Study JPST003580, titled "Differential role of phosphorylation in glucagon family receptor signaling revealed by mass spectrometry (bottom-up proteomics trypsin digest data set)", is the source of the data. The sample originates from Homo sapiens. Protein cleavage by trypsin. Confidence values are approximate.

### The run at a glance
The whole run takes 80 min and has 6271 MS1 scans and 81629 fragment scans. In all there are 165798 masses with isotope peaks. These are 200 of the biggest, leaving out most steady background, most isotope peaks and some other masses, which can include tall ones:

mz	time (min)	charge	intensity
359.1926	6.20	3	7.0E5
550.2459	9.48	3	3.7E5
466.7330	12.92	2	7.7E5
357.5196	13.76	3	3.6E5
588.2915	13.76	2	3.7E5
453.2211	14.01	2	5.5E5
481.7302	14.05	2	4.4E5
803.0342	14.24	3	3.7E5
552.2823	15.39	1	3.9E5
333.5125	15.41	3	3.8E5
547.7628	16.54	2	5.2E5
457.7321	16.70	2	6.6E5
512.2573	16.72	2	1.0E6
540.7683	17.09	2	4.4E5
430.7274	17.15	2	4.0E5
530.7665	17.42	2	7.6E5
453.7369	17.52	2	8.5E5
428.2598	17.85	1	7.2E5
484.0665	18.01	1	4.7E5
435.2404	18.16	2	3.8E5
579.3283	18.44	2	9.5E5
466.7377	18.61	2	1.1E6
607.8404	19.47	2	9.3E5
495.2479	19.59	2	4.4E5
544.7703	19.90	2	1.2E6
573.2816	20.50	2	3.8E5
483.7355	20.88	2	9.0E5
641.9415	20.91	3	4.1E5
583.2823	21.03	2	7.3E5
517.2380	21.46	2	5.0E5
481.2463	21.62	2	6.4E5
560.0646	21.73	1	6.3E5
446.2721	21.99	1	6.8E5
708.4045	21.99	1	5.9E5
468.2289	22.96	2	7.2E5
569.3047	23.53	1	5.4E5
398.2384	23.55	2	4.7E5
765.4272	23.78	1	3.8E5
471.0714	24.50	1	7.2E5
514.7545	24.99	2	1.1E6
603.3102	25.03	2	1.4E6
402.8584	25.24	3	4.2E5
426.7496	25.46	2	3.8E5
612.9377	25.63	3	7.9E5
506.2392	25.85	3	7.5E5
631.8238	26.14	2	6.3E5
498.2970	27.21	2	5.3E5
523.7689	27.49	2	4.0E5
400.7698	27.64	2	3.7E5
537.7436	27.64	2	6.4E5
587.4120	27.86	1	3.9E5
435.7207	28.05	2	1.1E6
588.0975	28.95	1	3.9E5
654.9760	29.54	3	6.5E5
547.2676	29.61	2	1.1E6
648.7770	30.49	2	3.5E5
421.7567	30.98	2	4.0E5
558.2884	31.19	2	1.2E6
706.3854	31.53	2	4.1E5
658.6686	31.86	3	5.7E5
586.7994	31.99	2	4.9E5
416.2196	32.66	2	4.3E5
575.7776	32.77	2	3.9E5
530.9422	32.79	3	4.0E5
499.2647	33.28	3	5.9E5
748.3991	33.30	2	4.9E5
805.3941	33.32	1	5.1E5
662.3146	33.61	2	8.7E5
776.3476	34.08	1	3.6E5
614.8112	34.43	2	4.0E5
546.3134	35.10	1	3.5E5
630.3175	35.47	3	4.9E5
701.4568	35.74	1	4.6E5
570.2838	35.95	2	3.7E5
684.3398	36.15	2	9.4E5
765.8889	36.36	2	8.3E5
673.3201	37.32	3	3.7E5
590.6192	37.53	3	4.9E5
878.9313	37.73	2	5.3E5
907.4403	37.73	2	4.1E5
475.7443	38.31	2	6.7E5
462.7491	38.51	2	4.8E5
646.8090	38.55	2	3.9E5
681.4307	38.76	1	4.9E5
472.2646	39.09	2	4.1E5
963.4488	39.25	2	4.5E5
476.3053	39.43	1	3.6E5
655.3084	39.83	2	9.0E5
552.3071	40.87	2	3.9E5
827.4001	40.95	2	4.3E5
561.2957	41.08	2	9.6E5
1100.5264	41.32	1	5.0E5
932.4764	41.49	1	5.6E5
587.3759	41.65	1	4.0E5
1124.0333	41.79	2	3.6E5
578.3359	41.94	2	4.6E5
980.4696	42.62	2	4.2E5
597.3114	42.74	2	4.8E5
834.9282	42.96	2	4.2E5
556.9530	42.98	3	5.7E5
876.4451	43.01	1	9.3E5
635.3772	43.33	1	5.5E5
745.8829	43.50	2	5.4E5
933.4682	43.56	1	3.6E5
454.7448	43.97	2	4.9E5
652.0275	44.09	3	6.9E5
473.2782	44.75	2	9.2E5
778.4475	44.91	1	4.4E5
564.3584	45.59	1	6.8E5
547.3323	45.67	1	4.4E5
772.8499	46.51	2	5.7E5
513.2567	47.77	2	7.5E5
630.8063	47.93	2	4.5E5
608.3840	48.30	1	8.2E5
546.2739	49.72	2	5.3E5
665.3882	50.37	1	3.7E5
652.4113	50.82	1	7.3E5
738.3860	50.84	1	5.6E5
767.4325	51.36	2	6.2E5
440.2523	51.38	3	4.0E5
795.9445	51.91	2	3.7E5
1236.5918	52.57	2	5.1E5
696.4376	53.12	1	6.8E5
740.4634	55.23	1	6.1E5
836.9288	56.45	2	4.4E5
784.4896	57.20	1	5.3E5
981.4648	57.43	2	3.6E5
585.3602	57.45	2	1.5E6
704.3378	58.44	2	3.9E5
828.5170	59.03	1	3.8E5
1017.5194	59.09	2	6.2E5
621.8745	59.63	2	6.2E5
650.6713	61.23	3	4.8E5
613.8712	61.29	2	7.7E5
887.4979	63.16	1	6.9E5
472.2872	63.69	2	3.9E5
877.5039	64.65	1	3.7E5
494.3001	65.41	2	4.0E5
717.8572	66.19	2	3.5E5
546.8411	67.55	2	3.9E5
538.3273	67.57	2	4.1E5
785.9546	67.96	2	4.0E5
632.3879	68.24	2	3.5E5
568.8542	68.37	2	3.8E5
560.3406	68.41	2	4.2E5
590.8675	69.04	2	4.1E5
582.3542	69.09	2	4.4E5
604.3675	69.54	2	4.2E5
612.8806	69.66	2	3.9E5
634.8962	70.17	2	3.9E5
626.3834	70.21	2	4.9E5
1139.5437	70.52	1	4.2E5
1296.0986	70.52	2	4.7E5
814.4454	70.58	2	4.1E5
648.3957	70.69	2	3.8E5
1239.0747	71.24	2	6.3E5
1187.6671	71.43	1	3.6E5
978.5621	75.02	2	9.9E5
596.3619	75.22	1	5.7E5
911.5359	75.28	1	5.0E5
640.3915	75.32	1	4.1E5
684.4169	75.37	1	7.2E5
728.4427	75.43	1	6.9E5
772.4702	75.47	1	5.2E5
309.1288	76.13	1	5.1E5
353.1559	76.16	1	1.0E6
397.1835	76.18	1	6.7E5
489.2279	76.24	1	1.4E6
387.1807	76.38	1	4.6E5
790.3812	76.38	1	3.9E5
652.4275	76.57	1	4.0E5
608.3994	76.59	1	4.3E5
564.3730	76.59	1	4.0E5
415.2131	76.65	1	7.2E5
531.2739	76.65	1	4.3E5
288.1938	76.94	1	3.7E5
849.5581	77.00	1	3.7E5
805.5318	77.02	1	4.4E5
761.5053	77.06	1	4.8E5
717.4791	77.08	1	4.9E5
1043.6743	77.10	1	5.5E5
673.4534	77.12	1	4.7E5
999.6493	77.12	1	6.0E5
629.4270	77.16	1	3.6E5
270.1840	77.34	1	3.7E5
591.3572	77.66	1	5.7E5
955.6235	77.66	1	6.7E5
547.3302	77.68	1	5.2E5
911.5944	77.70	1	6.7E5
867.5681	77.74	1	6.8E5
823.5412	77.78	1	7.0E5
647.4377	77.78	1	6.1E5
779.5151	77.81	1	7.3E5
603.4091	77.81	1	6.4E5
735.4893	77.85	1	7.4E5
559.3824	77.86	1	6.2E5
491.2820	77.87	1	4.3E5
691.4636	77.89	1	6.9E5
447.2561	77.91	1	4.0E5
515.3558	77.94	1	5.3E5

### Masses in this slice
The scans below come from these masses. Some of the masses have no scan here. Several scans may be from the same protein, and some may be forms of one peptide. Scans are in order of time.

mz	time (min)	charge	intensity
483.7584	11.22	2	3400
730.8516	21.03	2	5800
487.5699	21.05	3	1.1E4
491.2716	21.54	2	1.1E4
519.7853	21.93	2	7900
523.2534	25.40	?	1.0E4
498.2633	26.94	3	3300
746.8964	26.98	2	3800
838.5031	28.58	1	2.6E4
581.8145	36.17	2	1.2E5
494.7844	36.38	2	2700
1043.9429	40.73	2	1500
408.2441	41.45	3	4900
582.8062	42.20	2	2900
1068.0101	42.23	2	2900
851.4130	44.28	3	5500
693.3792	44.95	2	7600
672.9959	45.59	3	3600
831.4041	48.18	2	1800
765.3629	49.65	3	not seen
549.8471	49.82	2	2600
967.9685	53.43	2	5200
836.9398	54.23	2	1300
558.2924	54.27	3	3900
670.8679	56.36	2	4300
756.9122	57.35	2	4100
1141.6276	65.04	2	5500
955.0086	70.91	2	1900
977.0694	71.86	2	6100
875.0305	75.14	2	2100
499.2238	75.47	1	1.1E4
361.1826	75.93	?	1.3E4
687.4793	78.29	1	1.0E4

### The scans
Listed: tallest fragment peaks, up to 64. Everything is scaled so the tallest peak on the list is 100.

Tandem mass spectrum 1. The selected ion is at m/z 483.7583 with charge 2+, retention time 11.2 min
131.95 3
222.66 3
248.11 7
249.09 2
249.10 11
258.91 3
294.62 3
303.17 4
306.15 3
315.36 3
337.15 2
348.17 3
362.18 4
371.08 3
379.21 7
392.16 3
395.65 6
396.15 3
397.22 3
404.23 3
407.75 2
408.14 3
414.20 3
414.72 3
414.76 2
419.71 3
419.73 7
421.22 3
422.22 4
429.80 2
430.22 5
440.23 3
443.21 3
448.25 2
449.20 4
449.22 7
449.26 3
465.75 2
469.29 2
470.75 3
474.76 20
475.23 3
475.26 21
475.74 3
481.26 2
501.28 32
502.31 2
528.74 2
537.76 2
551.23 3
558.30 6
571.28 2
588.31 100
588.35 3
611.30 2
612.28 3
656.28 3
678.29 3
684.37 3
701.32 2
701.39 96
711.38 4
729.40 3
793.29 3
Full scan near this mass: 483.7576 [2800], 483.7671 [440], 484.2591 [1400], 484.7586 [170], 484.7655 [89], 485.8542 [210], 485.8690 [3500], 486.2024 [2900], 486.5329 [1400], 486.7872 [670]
Fragment assignments: 248.11 is b2-H2O | 249.10 is b2-NH3 | 303.17 is y2 | 362.18 is b3-NH3 | 379.21 is b3 | 404.23 is y3 | 419.73 is y7++ | 449.22 is b4-NH3 | 474.76 is precursor-H2O++ | 475.26 is precursor-H2O++ M+1 | 501.28 is y4 | 571.28 is y5-NH3 | 588.31 is y5 | 684.37 is y6-NH3 | 701.39 is y6
Match: QHISPTQR
Certainty: 0.99

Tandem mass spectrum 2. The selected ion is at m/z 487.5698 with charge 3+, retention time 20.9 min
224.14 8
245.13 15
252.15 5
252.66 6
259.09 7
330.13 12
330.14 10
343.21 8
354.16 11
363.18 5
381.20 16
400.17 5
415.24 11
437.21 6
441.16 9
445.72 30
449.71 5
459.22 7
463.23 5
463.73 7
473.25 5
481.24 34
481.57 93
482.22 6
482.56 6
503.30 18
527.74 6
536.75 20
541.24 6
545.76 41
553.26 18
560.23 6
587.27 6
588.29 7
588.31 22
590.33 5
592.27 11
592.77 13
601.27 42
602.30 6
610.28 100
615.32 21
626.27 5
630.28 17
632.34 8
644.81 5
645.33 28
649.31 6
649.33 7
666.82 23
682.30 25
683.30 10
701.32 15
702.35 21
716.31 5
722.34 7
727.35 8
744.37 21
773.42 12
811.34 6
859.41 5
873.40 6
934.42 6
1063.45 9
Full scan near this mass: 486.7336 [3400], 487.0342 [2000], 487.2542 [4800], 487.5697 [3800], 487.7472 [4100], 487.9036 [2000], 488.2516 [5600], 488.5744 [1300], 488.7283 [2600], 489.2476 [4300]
Fragment assignments: 224.14 is b2-H2O | 252.15 is y4++ | 381.20 is y6++ | 445.72 is y7++ | 481.24 is y8++ | 481.57 is precursor-H2O+++ | 503.30 is y4 | 536.75 is y9-H2O++ | 545.76 is y9++ | 553.26 is b5-H2O | 601.27 is y10-H2O++ | 610.28 is y10++ | 615.32 is y5-NH3 | 632.34 is y5 | 666.82 is y11++ | 682.30 is b6-H2O | 683.30 is b6-NH3 | 873.40 is y7-NH3
Match: QLEEAEEESQRI
Certainty: 0.99

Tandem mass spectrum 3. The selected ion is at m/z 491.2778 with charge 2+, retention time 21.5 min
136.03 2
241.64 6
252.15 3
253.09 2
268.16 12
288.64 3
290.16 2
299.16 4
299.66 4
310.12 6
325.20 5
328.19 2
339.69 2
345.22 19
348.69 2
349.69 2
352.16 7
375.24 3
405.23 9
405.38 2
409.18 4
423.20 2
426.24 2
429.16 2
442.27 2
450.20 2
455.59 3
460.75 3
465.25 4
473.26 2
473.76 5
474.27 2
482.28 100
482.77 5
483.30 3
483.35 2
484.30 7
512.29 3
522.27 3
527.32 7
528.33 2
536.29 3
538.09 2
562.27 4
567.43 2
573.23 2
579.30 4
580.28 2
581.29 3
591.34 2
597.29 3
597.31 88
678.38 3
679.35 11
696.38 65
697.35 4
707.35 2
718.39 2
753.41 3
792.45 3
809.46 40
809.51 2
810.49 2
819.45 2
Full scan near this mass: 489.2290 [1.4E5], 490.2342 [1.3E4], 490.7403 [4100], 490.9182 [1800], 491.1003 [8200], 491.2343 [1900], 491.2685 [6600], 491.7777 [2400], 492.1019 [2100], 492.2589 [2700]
Fragment assignments: 241.64 is y4++ | 253.09 is internal-DH | 268.16 is b3-H2O | 299.16 is y5++ | 310.12 is internal-DHG | 328.19 is internal-LVD | 339.69 is y6-H2O++ | 345.22 is y3 | 352.16 is internal-VDH | 405.23 is y7++ | 465.25 is y4-NH3 | 482.28 is y4 | 579.30 is y5-H2O | 580.28 is y5-NH3 | 597.31 is y5 | 679.35 is y6-NH3 | 696.38 is y6 | 809.46 is y7
Match: ATLVDHGIR
Certainty: 0.99

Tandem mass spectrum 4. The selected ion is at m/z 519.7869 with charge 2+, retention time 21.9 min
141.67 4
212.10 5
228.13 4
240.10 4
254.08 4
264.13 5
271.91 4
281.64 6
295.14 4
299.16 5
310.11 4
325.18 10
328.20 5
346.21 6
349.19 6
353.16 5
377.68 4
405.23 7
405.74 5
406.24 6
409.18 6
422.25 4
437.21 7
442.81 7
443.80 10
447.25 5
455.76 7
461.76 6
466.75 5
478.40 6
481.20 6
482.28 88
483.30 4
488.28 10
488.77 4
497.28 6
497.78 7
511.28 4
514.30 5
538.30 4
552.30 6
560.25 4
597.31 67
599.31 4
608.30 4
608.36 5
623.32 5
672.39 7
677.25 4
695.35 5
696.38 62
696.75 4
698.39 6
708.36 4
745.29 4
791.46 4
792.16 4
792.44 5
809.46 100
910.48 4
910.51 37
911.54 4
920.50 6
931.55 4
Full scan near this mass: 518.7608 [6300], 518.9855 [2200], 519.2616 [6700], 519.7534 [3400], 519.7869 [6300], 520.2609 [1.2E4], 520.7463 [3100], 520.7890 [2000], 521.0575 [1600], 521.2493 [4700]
Against scan 3, the neutral mass is about 57.02 Da heavier. Recurring here: that scan's y4, y5, y5++, y6, y7 and y7++.
Fragment assignments: 299.16 is y5++ | 325.18 is b3-H2O | 328.20 is y3-NH3 | 405.23 is y7++ | 409.18 is internal-VDHG | 447.25 is y8-NH3++ | 455.76 is y8++ | 482.28 is y4 | 511.28 is precursor-NH3++ | 597.31 is y5 | 696.38 is y6 | 791.46 is y7-H2O | 792.44 is y7-NH3 | 809.46 is y7 | 910.51 is y8
Match: [+57.0215]-ATLVDHGIR
Certainty: 0.75

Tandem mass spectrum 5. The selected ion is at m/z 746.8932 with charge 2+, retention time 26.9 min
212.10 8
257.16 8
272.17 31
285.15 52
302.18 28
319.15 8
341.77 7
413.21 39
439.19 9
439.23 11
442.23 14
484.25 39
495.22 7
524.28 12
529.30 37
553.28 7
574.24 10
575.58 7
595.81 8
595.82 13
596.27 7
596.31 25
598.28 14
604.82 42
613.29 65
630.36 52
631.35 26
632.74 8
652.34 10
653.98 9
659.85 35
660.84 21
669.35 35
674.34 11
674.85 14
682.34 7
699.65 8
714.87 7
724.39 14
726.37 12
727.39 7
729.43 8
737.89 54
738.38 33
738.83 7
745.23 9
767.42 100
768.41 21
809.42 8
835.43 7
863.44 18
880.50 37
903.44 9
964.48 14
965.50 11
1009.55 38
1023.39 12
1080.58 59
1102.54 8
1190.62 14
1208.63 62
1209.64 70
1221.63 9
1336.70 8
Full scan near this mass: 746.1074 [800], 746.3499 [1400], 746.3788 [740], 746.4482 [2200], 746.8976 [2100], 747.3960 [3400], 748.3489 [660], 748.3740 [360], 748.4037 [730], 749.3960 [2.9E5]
Fragment assignments: 257.16 is a2 | 272.17 is y2 | 285.15 is b2 | 413.21 is b3 | 484.25 is b4 | 529.30 is y5 | 595.82 is y11-H2O++ | 596.27 is b5-NH3 | 596.31 is y11-NH3++ | 604.82 is y11++ | 613.29 is b5 | 630.36 is y6 | 659.85 is b12++ | 726.37 is b6 | 737.89 is precursor-H2O++ | 738.38 is precursor-NH3++ | 767.42 is y7 | 863.44 is b7 | 880.50 is y8 | 964.48 is b8 | 1009.55 is y9 | 1080.58 is y10 | 1190.62 is y11-H2O | 1208.63 is y11 | 1209.64 is y11 M+1 | 1221.63 is b11 | 1336.70 is y12
Match: [+57.0215]-VQQAELHTGSLPR
Certainty: 0.85

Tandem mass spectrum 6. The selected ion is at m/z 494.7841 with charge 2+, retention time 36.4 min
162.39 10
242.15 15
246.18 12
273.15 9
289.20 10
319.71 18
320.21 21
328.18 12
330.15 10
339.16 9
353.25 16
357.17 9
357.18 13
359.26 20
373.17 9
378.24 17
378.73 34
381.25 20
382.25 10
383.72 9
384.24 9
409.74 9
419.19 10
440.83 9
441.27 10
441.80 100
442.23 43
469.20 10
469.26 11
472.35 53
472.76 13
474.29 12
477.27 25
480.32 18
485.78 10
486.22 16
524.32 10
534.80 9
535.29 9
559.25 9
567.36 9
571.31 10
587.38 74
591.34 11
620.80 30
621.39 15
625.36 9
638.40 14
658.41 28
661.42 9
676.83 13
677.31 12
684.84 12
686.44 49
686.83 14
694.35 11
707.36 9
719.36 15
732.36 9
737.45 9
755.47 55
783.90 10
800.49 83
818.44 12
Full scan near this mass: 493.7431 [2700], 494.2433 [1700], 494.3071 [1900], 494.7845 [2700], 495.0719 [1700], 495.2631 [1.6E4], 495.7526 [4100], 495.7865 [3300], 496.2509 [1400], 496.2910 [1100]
Fragment assignments: 246.18 is y2 | 328.18 is internal-VDL | 359.26 is y3 | 441.27 is internal-VDLL | 442.23 is internal-NVDL | 472.35 is y4 | 485.78 is precursor-H2O++ | 587.38 is y5 | 686.44 is y6 | 800.49 is y7
Match: STNVDLLVK
Certainty: 0.99

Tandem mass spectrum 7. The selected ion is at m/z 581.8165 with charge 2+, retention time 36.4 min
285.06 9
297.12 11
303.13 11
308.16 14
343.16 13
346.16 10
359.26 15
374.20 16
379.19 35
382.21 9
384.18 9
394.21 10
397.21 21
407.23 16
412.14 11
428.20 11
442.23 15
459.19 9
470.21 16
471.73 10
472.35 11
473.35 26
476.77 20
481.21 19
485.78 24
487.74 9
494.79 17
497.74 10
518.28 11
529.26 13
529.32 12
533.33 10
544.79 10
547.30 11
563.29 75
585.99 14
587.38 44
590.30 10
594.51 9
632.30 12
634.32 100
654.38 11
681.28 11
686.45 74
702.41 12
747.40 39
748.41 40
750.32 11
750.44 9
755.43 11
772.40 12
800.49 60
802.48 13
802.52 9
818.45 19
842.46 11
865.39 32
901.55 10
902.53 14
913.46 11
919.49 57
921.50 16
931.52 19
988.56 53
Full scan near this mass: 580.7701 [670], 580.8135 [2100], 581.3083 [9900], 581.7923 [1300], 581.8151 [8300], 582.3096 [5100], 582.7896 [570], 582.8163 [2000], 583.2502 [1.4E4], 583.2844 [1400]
Compared with scan 6, this peptide measures about 174.06 Da heavier. Shared peaks include scan 6's y3, y4, y5, y6 and y7.
Fragment assignments: 359.26 is y3 | 459.19 is b5-H2O | 472.35 is y4 | 485.78 is y9-H2O++ | 494.79 is y9++ | 587.38 is y5 | 686.45 is y6 | 800.49 is y7 | 901.55 is y8 | 988.56 is y9
Match: SSSTNVDLLVK
Certainty: 0.99

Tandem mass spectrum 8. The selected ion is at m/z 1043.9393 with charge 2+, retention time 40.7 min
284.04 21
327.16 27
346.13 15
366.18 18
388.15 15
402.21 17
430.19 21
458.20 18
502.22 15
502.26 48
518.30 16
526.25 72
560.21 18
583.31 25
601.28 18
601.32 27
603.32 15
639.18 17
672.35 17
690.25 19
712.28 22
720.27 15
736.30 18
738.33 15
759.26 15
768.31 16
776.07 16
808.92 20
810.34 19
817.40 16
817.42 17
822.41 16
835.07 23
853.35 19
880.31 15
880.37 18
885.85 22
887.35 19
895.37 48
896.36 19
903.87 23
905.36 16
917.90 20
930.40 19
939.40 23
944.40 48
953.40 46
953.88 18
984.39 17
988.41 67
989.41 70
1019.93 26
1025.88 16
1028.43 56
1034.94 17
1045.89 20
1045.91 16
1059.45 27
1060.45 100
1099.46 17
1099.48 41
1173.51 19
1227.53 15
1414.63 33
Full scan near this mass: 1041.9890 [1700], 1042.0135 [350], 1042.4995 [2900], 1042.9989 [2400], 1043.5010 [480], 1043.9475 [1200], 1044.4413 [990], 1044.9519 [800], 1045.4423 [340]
Fragment assignments: 502.22 is b4 | 526.25 is y5 | 853.35 is b16++ | 895.37 is b17-NH3++ | 903.87 is b17++ | 944.40 is b18-H2O++ | 953.40 is b18++ | 988.41 is b8 | 989.41 is b8 M+1 | 1028.43 is y10 | 1034.94 is precursor-H2O++ | 1059.45 is b9 | 1099.46 is b10-NH3 | 1099.48 is y11 | 1173.51 is b11
Match: DKEEEEEVAGGDC[+57.0215]IGSTVY
Certainty: 0.90

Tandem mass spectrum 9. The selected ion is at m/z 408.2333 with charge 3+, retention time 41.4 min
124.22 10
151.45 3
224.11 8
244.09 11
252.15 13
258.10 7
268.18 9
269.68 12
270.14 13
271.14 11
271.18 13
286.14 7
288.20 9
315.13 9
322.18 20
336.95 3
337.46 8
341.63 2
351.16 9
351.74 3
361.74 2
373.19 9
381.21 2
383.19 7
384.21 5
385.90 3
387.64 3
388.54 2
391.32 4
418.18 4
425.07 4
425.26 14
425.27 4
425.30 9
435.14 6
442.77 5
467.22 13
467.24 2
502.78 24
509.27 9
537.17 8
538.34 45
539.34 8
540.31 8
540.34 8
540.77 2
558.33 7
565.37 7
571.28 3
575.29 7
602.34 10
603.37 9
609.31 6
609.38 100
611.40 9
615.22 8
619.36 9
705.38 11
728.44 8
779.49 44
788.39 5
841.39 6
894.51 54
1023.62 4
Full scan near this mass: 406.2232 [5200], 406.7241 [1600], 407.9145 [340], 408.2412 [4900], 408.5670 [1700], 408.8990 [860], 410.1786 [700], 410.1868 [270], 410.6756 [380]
Fragment assignments: 244.09 is internal-QD | 269.68 is y4++ | 271.18 is y2-NH3 | 286.14 is internal-DGL | 288.20 is y2 | 361.74 is y6++ | 425.26 is y3 | 502.78 is y9-H2O++ | 538.34 is y4 | 609.38 is y5 | 779.49 is y7 | 894.51 is y8
Match: SLQDGLALHIR
Certainty: 0.99

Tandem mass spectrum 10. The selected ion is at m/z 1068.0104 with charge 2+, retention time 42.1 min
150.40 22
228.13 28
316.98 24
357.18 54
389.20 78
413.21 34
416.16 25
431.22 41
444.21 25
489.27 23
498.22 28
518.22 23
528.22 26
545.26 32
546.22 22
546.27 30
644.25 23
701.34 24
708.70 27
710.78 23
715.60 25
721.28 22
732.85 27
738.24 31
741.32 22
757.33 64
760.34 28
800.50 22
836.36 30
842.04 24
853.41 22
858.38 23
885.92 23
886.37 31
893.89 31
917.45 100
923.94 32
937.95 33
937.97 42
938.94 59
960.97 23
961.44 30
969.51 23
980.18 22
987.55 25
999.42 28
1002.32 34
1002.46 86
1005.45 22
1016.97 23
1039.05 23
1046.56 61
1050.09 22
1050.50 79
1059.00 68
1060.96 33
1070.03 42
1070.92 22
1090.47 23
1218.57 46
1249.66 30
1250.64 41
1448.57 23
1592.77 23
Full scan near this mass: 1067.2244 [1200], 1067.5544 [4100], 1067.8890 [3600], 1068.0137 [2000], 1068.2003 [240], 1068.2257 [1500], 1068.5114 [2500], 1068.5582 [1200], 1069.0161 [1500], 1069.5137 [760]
Fragment assignments: 357.18 is internal-VQE | 389.20 is y3 | 413.21 is b4-H2O | 431.22 is b4 | 528.22 is b5-NH3 | 545.26 is b5 | 546.22 is internal-PDEGF | 757.33 is b7 | 886.37 is b8 | 917.45 is y9 | 937.95 is b18++ | 1002.46 is b19++ | 1059.00 is precursor-H2O++ | 1090.47 is b10 | 1218.57 is b11 | 1249.66 is y12
Match: ITSENPDEGFKPSSGTVQEL
Certainty: 0.90

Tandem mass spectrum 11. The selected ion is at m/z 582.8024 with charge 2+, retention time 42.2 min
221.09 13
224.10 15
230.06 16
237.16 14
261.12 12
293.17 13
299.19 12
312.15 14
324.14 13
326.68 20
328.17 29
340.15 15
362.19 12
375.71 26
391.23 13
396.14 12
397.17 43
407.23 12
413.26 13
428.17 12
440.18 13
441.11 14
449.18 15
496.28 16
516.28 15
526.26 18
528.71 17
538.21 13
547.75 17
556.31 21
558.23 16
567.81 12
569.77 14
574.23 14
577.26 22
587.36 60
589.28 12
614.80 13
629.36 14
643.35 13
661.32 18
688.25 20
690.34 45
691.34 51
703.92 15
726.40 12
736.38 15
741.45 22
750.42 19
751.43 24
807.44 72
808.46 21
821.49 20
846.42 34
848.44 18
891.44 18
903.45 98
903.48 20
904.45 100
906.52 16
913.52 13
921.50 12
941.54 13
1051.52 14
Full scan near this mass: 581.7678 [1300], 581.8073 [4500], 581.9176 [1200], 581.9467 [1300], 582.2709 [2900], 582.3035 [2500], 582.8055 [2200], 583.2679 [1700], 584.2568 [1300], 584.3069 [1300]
Fragment assignments: 340.15 is b3-H2O | 375.71 is y6++ | 391.23 is y3 | 397.17 is b4-H2O | 587.36 is y5 | 750.42 is y6 | 807.44 is y7 | 906.52 is y8
Match: EEVGYPVMIK
Certainty: 0.99

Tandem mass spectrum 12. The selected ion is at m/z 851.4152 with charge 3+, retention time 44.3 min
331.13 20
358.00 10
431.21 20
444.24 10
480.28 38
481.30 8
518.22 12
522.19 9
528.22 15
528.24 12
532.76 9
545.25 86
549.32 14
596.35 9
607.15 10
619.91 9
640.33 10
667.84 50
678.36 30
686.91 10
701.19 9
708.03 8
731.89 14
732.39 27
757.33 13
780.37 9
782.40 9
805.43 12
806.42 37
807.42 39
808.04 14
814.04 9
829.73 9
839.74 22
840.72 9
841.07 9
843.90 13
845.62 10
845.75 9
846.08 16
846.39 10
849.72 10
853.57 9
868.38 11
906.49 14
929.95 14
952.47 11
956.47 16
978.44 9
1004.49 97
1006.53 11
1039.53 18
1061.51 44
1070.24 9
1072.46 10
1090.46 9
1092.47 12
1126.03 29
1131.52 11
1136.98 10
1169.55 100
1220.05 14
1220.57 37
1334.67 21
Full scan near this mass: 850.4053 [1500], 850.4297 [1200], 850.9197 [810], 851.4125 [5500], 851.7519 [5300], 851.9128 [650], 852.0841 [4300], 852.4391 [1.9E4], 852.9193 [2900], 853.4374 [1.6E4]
Against scan 10, the neutral mass is about 417.22 Da heavier. The peaks in common include that scan's b4, b5, b7 and b10. Shifted by that mass: that scan's y3 to 806.42 (y6 here), y9 to 1334.67 (y12 here).
Fragment assignments: 331.13 is internal-SEN | 431.21 is b4 | 444.24 is y7-H2O++ | 528.22 is b5-NH3 | 545.25 is b5 | 549.32 is y4 | 667.84 is y12++ | 678.36 is y5 | 731.89 is y13++ | 757.33 is b7 | 805.43 is y14++ | 806.42 is y6 | 845.75 is precursor-NH3+++ | 846.08 is precursor-NH3+++ M+1 | 868.38 is b8-H2O | 1004.49 is y18++ | 1006.53 is y8 | 1061.51 is y19++ | 1072.46 is b10-H2O | 1090.46 is b10 | 1126.03 is y20++ | 1169.55 is y21++ | 1220.05 is y22++ | 1220.57 is y11-NH3 | 1334.67 is y12
Match: ITSENPDEGFKPSSGTVQELNFR
Certainty: 0.99

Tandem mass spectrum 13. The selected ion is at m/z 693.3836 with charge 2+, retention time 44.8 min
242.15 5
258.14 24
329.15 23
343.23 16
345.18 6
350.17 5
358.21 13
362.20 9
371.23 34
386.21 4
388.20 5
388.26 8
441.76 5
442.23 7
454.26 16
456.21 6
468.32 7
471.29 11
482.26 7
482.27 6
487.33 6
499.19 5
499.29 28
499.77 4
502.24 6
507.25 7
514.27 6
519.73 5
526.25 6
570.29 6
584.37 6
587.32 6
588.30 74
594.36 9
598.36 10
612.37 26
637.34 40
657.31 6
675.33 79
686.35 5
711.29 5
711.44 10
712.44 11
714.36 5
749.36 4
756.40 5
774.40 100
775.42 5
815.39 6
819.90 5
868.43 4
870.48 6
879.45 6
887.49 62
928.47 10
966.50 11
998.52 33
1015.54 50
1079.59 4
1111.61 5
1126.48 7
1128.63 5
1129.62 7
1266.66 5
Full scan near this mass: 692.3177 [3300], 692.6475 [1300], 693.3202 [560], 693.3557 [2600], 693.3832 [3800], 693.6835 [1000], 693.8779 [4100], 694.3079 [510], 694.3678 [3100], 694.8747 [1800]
Fragment assignments: 242.15 is internal-IQ | 258.14 is b3 | 343.23 is a4 | 345.18 is y3-NH3 | 362.20 is y3 | 371.23 is b4 | 468.32 is internal-LIQI | 471.29 is a5 | 482.26 is b5-NH3 | 499.29 is b5 | 570.29 is y5-H2O | 584.37 is a6 | 588.30 is y5 | 594.36 is b6-H2O | 612.37 is b6 | 675.33 is y6 | 711.44 is b7 | 774.40 is y7 | 887.49 is y8 | 998.52 is y9-NH3 | 1015.54 is y9 | 1128.63 is y10
Match: SGLIQIVSPENTK
Certainty: 0.99

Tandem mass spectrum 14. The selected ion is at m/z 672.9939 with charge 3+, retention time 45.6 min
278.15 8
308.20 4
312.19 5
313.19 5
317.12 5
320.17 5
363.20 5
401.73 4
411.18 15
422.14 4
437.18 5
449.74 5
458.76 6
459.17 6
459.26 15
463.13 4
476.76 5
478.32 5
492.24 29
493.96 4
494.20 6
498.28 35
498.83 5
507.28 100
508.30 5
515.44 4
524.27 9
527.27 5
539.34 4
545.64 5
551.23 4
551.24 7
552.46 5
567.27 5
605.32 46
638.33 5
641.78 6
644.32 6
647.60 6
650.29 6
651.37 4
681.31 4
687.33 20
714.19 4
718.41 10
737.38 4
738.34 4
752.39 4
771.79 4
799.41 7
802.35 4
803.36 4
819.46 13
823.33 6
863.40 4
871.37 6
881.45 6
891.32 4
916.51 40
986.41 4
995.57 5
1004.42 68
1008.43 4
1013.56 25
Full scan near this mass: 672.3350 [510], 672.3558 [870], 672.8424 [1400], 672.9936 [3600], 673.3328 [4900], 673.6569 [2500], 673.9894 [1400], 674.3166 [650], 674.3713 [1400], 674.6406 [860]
Fragment assignments: 312.19 is internal-PTL | 363.20 is y3 | 411.18 is b3 | 458.76 is y8++ | 492.24 is y4 | 498.28 is y9-H2O++ | 507.28 is y9++ | 524.27 is b4 | 551.24 is b9++ | 605.32 is y5 | 650.29 is b11++ | 651.37 is internal-PPTLLE | 687.33 is b5 | 718.41 is y6 | 802.35 is b6 | 819.46 is y7 | 871.37 is b7-H2O | 916.51 is y8 | 986.41 is b8-H2O | 1004.42 is b8 | 1013.56 is y9
Match: LHC[+57.0215]LYDSDPPTLLETSR
Certainty: 0.99

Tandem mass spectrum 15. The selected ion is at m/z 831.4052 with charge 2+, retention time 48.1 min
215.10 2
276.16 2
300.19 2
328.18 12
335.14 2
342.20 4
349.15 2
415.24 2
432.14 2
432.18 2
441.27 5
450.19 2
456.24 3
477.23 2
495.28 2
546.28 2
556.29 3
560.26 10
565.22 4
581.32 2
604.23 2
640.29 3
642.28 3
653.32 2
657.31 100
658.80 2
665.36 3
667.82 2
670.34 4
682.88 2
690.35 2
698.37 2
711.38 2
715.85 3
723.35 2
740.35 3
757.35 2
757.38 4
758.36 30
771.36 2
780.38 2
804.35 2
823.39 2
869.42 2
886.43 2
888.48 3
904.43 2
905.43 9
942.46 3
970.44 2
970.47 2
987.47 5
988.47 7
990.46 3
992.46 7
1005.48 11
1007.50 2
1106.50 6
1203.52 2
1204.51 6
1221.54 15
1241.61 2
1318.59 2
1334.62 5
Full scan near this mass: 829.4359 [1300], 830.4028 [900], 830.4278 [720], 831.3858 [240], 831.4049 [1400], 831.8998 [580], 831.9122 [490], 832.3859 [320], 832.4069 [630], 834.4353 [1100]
Fragment assignments: 215.10 is b2 | 300.19 is a3 | 328.18 is b3 | 342.20 is internal-LLD | 349.15 is internal-NSF | 441.27 is b4 | 450.19 is internal-NSFT | 456.24 is internal-LLDN | 556.29 is b5 | 560.26 is y4 | 640.29 is y5-NH3 | 653.32 is b6-NH3 | 657.31 is y5 | 658.80 is y11-H2O++ | 667.82 is y11++ | 670.34 is b6 | 715.85 is y12-NH3++ | 740.35 is b7-NH3 | 757.38 is b7 | 758.36 is y6 | 886.43 is b8-H2O | 904.43 is b8 | 905.43 is y7 | 987.47 is b9-H2O | 988.47 is b9-NH3 | 992.46 is y8 | 1005.48 is b9 | 1106.50 is y9 | 1203.52 is y10-H2O | 1204.51 is y10-NH3 | 1221.54 is y10 | 1334.62 is y11
Match: DVLLDNSFTPPC[+57.0215]QR
Certainty: 0.99

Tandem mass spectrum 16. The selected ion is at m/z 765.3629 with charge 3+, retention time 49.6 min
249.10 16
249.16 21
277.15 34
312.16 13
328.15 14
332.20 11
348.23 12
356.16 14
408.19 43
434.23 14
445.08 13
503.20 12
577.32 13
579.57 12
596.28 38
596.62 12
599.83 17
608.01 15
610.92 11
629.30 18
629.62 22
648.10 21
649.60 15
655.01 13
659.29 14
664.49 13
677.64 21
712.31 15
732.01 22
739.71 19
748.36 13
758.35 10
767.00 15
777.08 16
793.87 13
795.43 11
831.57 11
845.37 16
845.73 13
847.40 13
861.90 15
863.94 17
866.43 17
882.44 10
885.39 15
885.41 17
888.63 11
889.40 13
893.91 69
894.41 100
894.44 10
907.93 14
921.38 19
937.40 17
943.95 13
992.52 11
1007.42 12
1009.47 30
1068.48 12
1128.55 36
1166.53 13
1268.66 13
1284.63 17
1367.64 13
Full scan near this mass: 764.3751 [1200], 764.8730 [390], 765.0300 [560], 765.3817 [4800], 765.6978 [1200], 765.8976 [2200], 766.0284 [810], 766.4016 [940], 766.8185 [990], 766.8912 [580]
Fragment assignments: 249.16 is a2 | 277.15 is b2 | 328.15 is internal-PTE | 408.19 is b3 | 629.30 is y17+++ | 748.36 is b7 | 845.37 is y15++ | 866.43 is y7 | 885.39 is y16-NH3++ | 893.91 is y16++ | 894.41 is y16++ M+1 | 1128.55 is y9 | 1284.63 is y11
Match: YIMVPSGNM[+15.9949]GVFDPTEIHNR as its M+1 isotope
Certainty: 0.25
Other contenders: YIMVPSGN[+0.9840]M[+15.9949]GVFDPTEIHNR, probability 0.10

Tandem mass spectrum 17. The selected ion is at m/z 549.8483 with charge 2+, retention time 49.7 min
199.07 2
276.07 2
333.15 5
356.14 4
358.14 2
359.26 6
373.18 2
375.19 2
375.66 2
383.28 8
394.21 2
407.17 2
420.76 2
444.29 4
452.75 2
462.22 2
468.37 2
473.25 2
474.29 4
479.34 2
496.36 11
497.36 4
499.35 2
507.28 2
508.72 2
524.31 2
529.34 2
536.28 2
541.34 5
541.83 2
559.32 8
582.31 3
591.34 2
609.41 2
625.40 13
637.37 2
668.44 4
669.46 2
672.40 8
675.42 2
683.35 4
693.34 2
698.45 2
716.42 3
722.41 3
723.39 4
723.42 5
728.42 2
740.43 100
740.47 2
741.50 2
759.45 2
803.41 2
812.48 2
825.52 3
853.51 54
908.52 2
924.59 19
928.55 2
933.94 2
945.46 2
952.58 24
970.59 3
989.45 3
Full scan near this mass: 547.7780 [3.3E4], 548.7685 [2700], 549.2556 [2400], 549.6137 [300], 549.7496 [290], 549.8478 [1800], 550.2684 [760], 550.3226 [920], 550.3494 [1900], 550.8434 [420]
Fragment assignments: 359.26 is y3 | 383.28 is b3 | 468.37 is a4 | 474.29 is y4 | 479.34 is b4-NH3 | 496.36 is b4 | 541.34 is precursor-NH3++ | 625.40 is b5 | 716.42 is y6 | 723.39 is b6-NH3 | 740.43 is b6 | 812.48 is y7-NH3 | 825.52 is a7 | 853.51 is b7 | 924.59 is a8 | 952.58 is b8
Match: RLLLEDLVK
Certainty: 0.99

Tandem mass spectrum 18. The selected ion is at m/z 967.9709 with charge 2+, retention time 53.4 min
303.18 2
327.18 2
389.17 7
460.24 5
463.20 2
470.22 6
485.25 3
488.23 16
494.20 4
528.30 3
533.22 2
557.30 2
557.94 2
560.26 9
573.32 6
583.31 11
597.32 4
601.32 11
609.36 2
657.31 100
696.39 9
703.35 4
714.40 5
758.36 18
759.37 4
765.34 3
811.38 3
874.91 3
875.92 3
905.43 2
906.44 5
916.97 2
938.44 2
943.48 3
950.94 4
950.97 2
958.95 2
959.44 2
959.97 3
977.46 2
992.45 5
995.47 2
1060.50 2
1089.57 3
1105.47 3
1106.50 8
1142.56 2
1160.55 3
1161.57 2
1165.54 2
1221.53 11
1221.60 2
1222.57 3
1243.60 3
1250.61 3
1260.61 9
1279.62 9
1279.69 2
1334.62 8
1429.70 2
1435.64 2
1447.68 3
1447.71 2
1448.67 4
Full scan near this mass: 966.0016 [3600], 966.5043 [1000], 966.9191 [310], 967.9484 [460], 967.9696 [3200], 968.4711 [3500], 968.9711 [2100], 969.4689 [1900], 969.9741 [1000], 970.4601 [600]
Against scan 15, the neutral mass is about 273.13 Da heavier. The peaks in common include scan 15's y4, y5, y6, y7, y8, y9, y10 and y11. Shifted by that mass: that scan's b2 to 488.23 (b5 here), b3 to 601.32 (b6 here), b4 to 714.40 (b7 here), b6 to 943.48 (b9 here).
Fragment assignments: 303.18 is y2 | 389.17 is b4 | 460.24 is a5 | 463.20 is y3 | 470.22 is b5-H2O | 488.23 is b5 | 560.26 is y4 | 573.32 is a6 | 583.31 is b6-H2O | 601.32 is b6 | 657.31 is y5 | 696.39 is b7-H2O | 714.40 is b7 | 758.36 is y6 | 874.91 is y15++ | 905.43 is y7 | 943.48 is b9 | 958.95 is precursor-H2O++ | 959.44 is precursor-NH3++ | 992.45 is y8 | 1106.50 is y9 | 1160.55 is b11-NH3 | 1221.53 is y10 | 1260.61 is b12-H2O | 1334.62 is y11 | 1429.70 is y12-H2O | 1447.71 is y12
Match: SVSDVLLDNSFTPPC[+57.0215]QR
Certainty: 0.99

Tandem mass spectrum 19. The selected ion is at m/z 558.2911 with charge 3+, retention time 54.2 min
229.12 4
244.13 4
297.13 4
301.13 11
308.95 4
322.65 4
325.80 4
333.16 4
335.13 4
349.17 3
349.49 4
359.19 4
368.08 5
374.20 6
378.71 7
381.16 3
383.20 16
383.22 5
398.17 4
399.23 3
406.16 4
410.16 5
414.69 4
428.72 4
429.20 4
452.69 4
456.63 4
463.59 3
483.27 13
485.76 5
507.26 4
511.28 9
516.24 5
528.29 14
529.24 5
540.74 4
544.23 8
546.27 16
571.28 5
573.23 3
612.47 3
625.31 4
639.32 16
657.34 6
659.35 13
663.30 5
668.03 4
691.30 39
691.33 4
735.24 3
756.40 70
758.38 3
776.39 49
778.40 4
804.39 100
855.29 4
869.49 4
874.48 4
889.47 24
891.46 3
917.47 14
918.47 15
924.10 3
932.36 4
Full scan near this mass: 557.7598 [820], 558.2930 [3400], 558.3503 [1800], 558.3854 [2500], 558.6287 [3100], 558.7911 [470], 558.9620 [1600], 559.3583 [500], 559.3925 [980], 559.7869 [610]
Fragment assignments: 229.12 is y2-NH3 | 301.13 is internal-YH | 378.71 is y6++ | 383.20 is y3 | 398.17 is b3-NH3 | 406.16 is internal-EEF | 516.24 is a4 | 529.24 is y4-NH3 | 544.23 is b4 | 546.27 is y4 | 639.32 is internal-PIYHQ | 659.35 is y5 | 663.30 is a5 | 691.30 is b5 | 756.40 is y6 | 776.39 is a6 | 778.40 is b12++ | 804.39 is b6 | 869.49 is y7 | 889.47 is a7 | 917.47 is b7 | 918.47 is b7 M+1
Match: EREEFLIPIYHQV
Certainty: 0.99

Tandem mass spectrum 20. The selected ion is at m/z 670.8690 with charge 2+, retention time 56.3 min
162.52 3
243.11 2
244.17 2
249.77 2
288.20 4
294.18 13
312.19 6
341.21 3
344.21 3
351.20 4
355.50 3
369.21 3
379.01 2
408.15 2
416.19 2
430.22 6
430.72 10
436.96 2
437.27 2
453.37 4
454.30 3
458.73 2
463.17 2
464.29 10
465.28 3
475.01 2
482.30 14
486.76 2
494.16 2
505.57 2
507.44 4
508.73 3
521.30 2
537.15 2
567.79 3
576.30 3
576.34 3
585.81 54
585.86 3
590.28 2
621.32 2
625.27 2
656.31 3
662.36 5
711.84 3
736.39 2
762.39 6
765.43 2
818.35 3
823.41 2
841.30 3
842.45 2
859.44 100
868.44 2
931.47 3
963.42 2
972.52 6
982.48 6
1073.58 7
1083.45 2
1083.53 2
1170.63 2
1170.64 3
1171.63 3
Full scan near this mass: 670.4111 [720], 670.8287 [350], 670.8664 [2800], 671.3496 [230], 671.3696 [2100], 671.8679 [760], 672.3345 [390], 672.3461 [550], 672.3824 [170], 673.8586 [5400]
Fragment assignments: 288.20 is y2 | 294.18 is internal-IPT-H2O | 312.19 is internal-IPT | 351.20 is b4-H2O | 369.21 is b4 | 430.22 is y8++ | 454.30 is a5 | 464.29 is b5-H2O | 482.30 is b5 | 486.76 is y9++ | 576.30 is y6 | 585.81 is y11++ | 662.36 is precursor-NH3++ | 762.39 is y7 | 765.43 is b7 | 859.44 is y8 | 972.52 is y9 | 1073.58 is y10 | 1170.63 is y11 | 1171.63 is y11 M+1
Match: GIPTLPWSGSGLR
Certainty: 0.99

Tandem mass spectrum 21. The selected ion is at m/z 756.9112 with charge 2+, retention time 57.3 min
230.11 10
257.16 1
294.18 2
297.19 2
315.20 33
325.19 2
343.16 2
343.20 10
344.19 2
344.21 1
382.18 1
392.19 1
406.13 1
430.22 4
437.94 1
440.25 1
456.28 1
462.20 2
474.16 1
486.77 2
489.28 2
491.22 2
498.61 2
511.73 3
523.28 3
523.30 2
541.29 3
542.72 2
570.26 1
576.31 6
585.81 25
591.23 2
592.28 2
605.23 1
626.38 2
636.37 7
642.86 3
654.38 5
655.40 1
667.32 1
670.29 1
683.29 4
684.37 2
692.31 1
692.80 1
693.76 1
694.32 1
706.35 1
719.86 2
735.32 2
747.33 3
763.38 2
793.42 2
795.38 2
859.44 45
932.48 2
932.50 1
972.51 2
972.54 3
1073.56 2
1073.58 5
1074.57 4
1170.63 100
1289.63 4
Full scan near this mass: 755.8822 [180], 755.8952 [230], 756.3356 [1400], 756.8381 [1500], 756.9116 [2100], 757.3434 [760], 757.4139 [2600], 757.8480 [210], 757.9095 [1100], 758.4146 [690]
Relative to scan 20, the neutral mass is about 172.08 Da heavier. Shared peaks include that scan's y6, y8, y8++, y9, y9++, y10, y11 and y11++. Moved by the same mass: scan 20's b4 to 541.29 (b6 here), b5 to 654.38 (b7 here).
Fragment assignments: 230.11 is b3 | 315.20 is a4 | 325.19 is b4-H2O | 343.20 is b4 | 430.22 is y8++ | 440.25 is b5 | 486.77 is y9++ | 489.28 is y5 | 523.28 is b6-H2O | 541.29 is b6 | 576.31 is y6 | 585.81 is y11++ | 626.38 is a7 | 636.37 is b7-H2O | 654.38 is b7 | 859.44 is y8 | 972.54 is y9 | 1073.58 is y10 | 1170.63 is y11
Match: TAGIPTLPWSGSGLR
Certainty: 0.99

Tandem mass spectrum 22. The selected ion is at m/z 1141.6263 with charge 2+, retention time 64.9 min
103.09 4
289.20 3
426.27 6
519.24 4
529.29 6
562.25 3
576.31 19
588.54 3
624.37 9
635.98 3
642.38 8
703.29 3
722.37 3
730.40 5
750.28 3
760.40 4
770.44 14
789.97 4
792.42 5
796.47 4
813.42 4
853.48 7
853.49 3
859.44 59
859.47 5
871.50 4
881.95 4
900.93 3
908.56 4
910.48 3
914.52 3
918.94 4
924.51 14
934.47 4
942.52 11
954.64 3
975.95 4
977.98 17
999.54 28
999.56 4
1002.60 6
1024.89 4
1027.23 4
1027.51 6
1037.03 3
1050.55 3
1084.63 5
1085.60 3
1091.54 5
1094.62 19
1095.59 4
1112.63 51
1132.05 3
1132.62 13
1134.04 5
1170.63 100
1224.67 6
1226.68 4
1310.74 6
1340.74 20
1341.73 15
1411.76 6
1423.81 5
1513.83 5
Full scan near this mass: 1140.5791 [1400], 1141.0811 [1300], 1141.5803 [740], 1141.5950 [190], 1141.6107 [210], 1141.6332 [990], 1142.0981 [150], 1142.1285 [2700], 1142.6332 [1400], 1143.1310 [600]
Compared with scan 21, the neutral mass is about 769.43 Da heavier. The peaks in common include that scan's y6, y8 and y11. Moved by the same mass: that scan's b3 to 999.54 (b11 here), b4 to 1112.63 (b12 here), b6 to 1310.74 (b14 here), b7 to 1423.81 (b15 here).
Fragment assignments: 576.31 is y6 | 624.37 is b7-H2O | 642.38 is b7 | 770.44 is b8 | 853.48 is b9-H2O | 859.44 is y8 | 871.50 is b9 | 914.52 is a10 | 924.51 is b10-H2O | 942.52 is b10 | 999.54 is b11 | 1084.63 is a12 | 1094.62 is b12-H2O | 1095.59 is b12-NH3 | 1112.63 is b12 | 1132.62 is precursor-H2O++ | 1170.63 is y11 | 1310.74 is b14 | 1340.74 is y13 | 1411.76 is y14 | 1423.81 is b15
Match: IASSIVAQTAGIPTLPWSGSGLR
Certainty: 0.90

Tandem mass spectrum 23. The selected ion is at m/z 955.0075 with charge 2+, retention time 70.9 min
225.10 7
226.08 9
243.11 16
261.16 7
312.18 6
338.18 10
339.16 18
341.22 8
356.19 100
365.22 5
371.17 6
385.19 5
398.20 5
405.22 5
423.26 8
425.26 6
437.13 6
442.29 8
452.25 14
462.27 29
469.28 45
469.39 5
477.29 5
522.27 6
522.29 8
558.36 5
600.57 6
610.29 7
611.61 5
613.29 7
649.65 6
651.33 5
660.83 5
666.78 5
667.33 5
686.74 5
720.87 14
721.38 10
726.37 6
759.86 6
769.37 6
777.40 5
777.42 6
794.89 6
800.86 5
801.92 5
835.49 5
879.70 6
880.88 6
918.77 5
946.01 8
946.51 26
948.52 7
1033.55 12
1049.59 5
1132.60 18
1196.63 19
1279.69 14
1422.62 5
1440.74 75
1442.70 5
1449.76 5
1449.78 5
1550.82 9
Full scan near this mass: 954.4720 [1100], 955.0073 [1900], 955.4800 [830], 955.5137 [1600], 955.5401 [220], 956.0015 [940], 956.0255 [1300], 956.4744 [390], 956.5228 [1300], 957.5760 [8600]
Fragment assignments: 225.10 is b2-H2O | 226.08 is b2-NH3 | 243.11 is b2 | 261.16 is internal-FI | 338.18 is b3-H2O | 339.16 is b3-NH3 | 341.22 is internal-NLL | 356.19 is b3 | 452.25 is b4-NH3 | 469.28 is b4 | 522.29 is y4 | 651.33 is y5 | 720.87 is y12++ | 777.42 is y13++ | 946.01 is precursor-H2O++ | 946.51 is y8 | 1033.55 is y9 | 1196.63 is y10 | 1440.74 is y12
Match: QNLLPFYSPVVEDFIK
Certainty: 0.99

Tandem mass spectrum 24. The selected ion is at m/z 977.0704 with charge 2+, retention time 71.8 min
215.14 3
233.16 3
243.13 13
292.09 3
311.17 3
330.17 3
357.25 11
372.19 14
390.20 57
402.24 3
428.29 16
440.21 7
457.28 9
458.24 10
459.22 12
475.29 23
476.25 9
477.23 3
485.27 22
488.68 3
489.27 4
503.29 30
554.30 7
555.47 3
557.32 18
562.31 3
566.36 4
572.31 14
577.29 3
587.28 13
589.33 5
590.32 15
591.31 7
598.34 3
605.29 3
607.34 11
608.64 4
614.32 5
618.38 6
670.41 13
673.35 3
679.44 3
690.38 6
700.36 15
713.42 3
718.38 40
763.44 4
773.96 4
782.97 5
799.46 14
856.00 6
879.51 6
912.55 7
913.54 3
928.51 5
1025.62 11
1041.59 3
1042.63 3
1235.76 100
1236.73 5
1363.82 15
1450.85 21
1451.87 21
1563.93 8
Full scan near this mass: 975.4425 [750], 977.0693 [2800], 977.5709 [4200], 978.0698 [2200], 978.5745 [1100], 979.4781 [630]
Fragment assignments: 215.14 is a2 | 243.13 is b2 | 357.25 is y3 | 372.19 is b3-H2O | 390.20 is b3 | 428.29 is y4 | 475.29 is a4 | 476.25 is internal-FLSQ | 485.27 is b4-H2O | 503.29 is b4 | 557.32 is y5 | 566.36 is internal-PILLE | 572.31 is b5-H2O | 590.32 is b5 | 618.38 is y11++ | 670.41 is y6 | 679.44 is internal-PILLEL | 690.38 is a6 | 700.36 is b6-H2O | 718.38 is b6 | 773.96 is y14-NH3++ | 799.46 is y7 | 856.00 is y15++ | 912.55 is y8 | 928.51 is b8 | 1025.62 is y9 | 1041.59 is b9 | 1235.76 is y11 | 1363.82 is y12 | 1450.85 is y13 | 1563.93 is y14
Match: EIFLSQPILLELEAPLK
Certainty: 0.99

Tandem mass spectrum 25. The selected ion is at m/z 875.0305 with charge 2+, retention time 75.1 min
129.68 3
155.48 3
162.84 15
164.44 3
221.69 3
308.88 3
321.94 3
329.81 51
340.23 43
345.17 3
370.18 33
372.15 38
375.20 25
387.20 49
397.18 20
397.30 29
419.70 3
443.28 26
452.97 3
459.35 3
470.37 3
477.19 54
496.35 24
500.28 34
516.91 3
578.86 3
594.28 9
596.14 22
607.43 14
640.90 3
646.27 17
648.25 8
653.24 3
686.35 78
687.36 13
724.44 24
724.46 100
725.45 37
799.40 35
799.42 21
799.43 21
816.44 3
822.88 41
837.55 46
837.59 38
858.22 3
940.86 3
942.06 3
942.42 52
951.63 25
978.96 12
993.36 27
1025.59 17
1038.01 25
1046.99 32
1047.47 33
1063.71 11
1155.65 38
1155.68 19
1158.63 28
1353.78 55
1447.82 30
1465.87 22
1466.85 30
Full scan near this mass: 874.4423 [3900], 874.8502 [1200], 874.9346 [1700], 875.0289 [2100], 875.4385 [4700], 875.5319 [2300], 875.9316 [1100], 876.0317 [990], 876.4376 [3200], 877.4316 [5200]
Fragment assignments: 370.18 is y3-NH3 | 387.20 is y3 | 496.35 is b4 | 500.28 is y4 | 686.35 is y6 | 724.44 is y13-H2O++ | 724.46 is b6 | 799.43 is y7 | 837.55 is b7 | 1025.59 is y9 | 1063.71 is b9 | 1465.87 is y13
Match: [+57.0215]-LLIVVELLLGEIPDR
Certainty: 0.75

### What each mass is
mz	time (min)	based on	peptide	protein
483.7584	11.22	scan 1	QHISPTQR	ACACA
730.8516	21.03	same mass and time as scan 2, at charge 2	QLEEAEEESQRI	MYH11
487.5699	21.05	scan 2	QLEEAEEESQRI	MYH11
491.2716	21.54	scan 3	ATLVDHGIR	ACACA
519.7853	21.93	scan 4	[+57.0215]-ATLVDHGIR (uncertain)	ACACA, if the peptide is right
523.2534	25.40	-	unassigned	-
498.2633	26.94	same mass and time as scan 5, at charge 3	[+57.0215]-VQQAELHTGSLPR	ACACA
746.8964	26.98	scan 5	[+57.0215]-VQQAELHTGSLPR	ACACA
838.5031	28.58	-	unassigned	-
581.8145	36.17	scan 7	SSSTNVDLLVK	SAAL1
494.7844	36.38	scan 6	STNVDLLVK	SAAL1
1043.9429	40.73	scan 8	DKEEEEEVAGGDC[+57.0215]IGSTVY	SAAL1
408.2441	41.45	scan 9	SLQDGLALHIR	ACACA
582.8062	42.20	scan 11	EEVGYPVMIK	ACACA
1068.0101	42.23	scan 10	ITSENPDEGFKPSSGTVQEL	ACACA (or a close relative)
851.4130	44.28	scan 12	ITSENPDEGFKPSSGTVQELNFR	ACACA (or a close relative)
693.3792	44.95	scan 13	SGLIQIVSPENTK	SAAL1
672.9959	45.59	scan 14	LHC[+57.0215]LYDSDPPTLLETSR	SAAL1
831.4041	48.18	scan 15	DVLLDNSFTPPC[+57.0215]QR	ACACA
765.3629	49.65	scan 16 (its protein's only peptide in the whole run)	YIMVPSGNM[+15.9949]GVFDPTEIHNR as its M+1 isotope (only a guess)	CNIH4, if the peptide is right (rests on one peptide)
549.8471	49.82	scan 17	RLLLEDLVK	ACACA
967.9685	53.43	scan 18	SVSDVLLDNSFTPPC[+57.0215]QR	ACACA
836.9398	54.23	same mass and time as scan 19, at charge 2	EREEFLIPIYHQV	ACACA
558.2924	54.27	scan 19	EREEFLIPIYHQV	ACACA
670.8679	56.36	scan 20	GIPTLPWSGSGLR	ACACA
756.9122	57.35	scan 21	TAGIPTLPWSGSGLR	ACACA
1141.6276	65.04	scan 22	IASSIVAQTAGIPTLPWSGSGLR	ACACA
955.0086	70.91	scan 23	QNLLPFYSPVVEDFIK	SAAL1
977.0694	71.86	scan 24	EIFLSQPILLELEAPLK	PPP1CA (or a close relative)
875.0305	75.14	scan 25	[+57.0215]-LLIVVELLLGEIPDR (uncertain)	PSMD3, if the peptide is right
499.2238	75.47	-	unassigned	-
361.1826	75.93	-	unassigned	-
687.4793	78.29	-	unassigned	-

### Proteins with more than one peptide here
- Scans 1, 3, 5, 9, 10, 11, 12, 15, 17, 18, 19, 20, 21 and 22: 14 peptides of Acetyl-CoA carboxylase 1 (ACACA, Q13085). These scans cover residues 66-76, 244-266, 302-311, 510-532, 826-838, 1216-1232, 1317-1325, 2170-2182, 2221-2229 and 2324-2331 of its 2346 residues. 2 of the peptides could also come from a close relative. Scan 4 may belong here too.
- Scans 6, 7, 8, 13, 14 and 23: 6 peptides of Protein SAAL1 (SAAL1, Q96ER3). These scans cover residues 13-31, 41-53, 142-158, 192-202 and 435-450 of its 474 residues.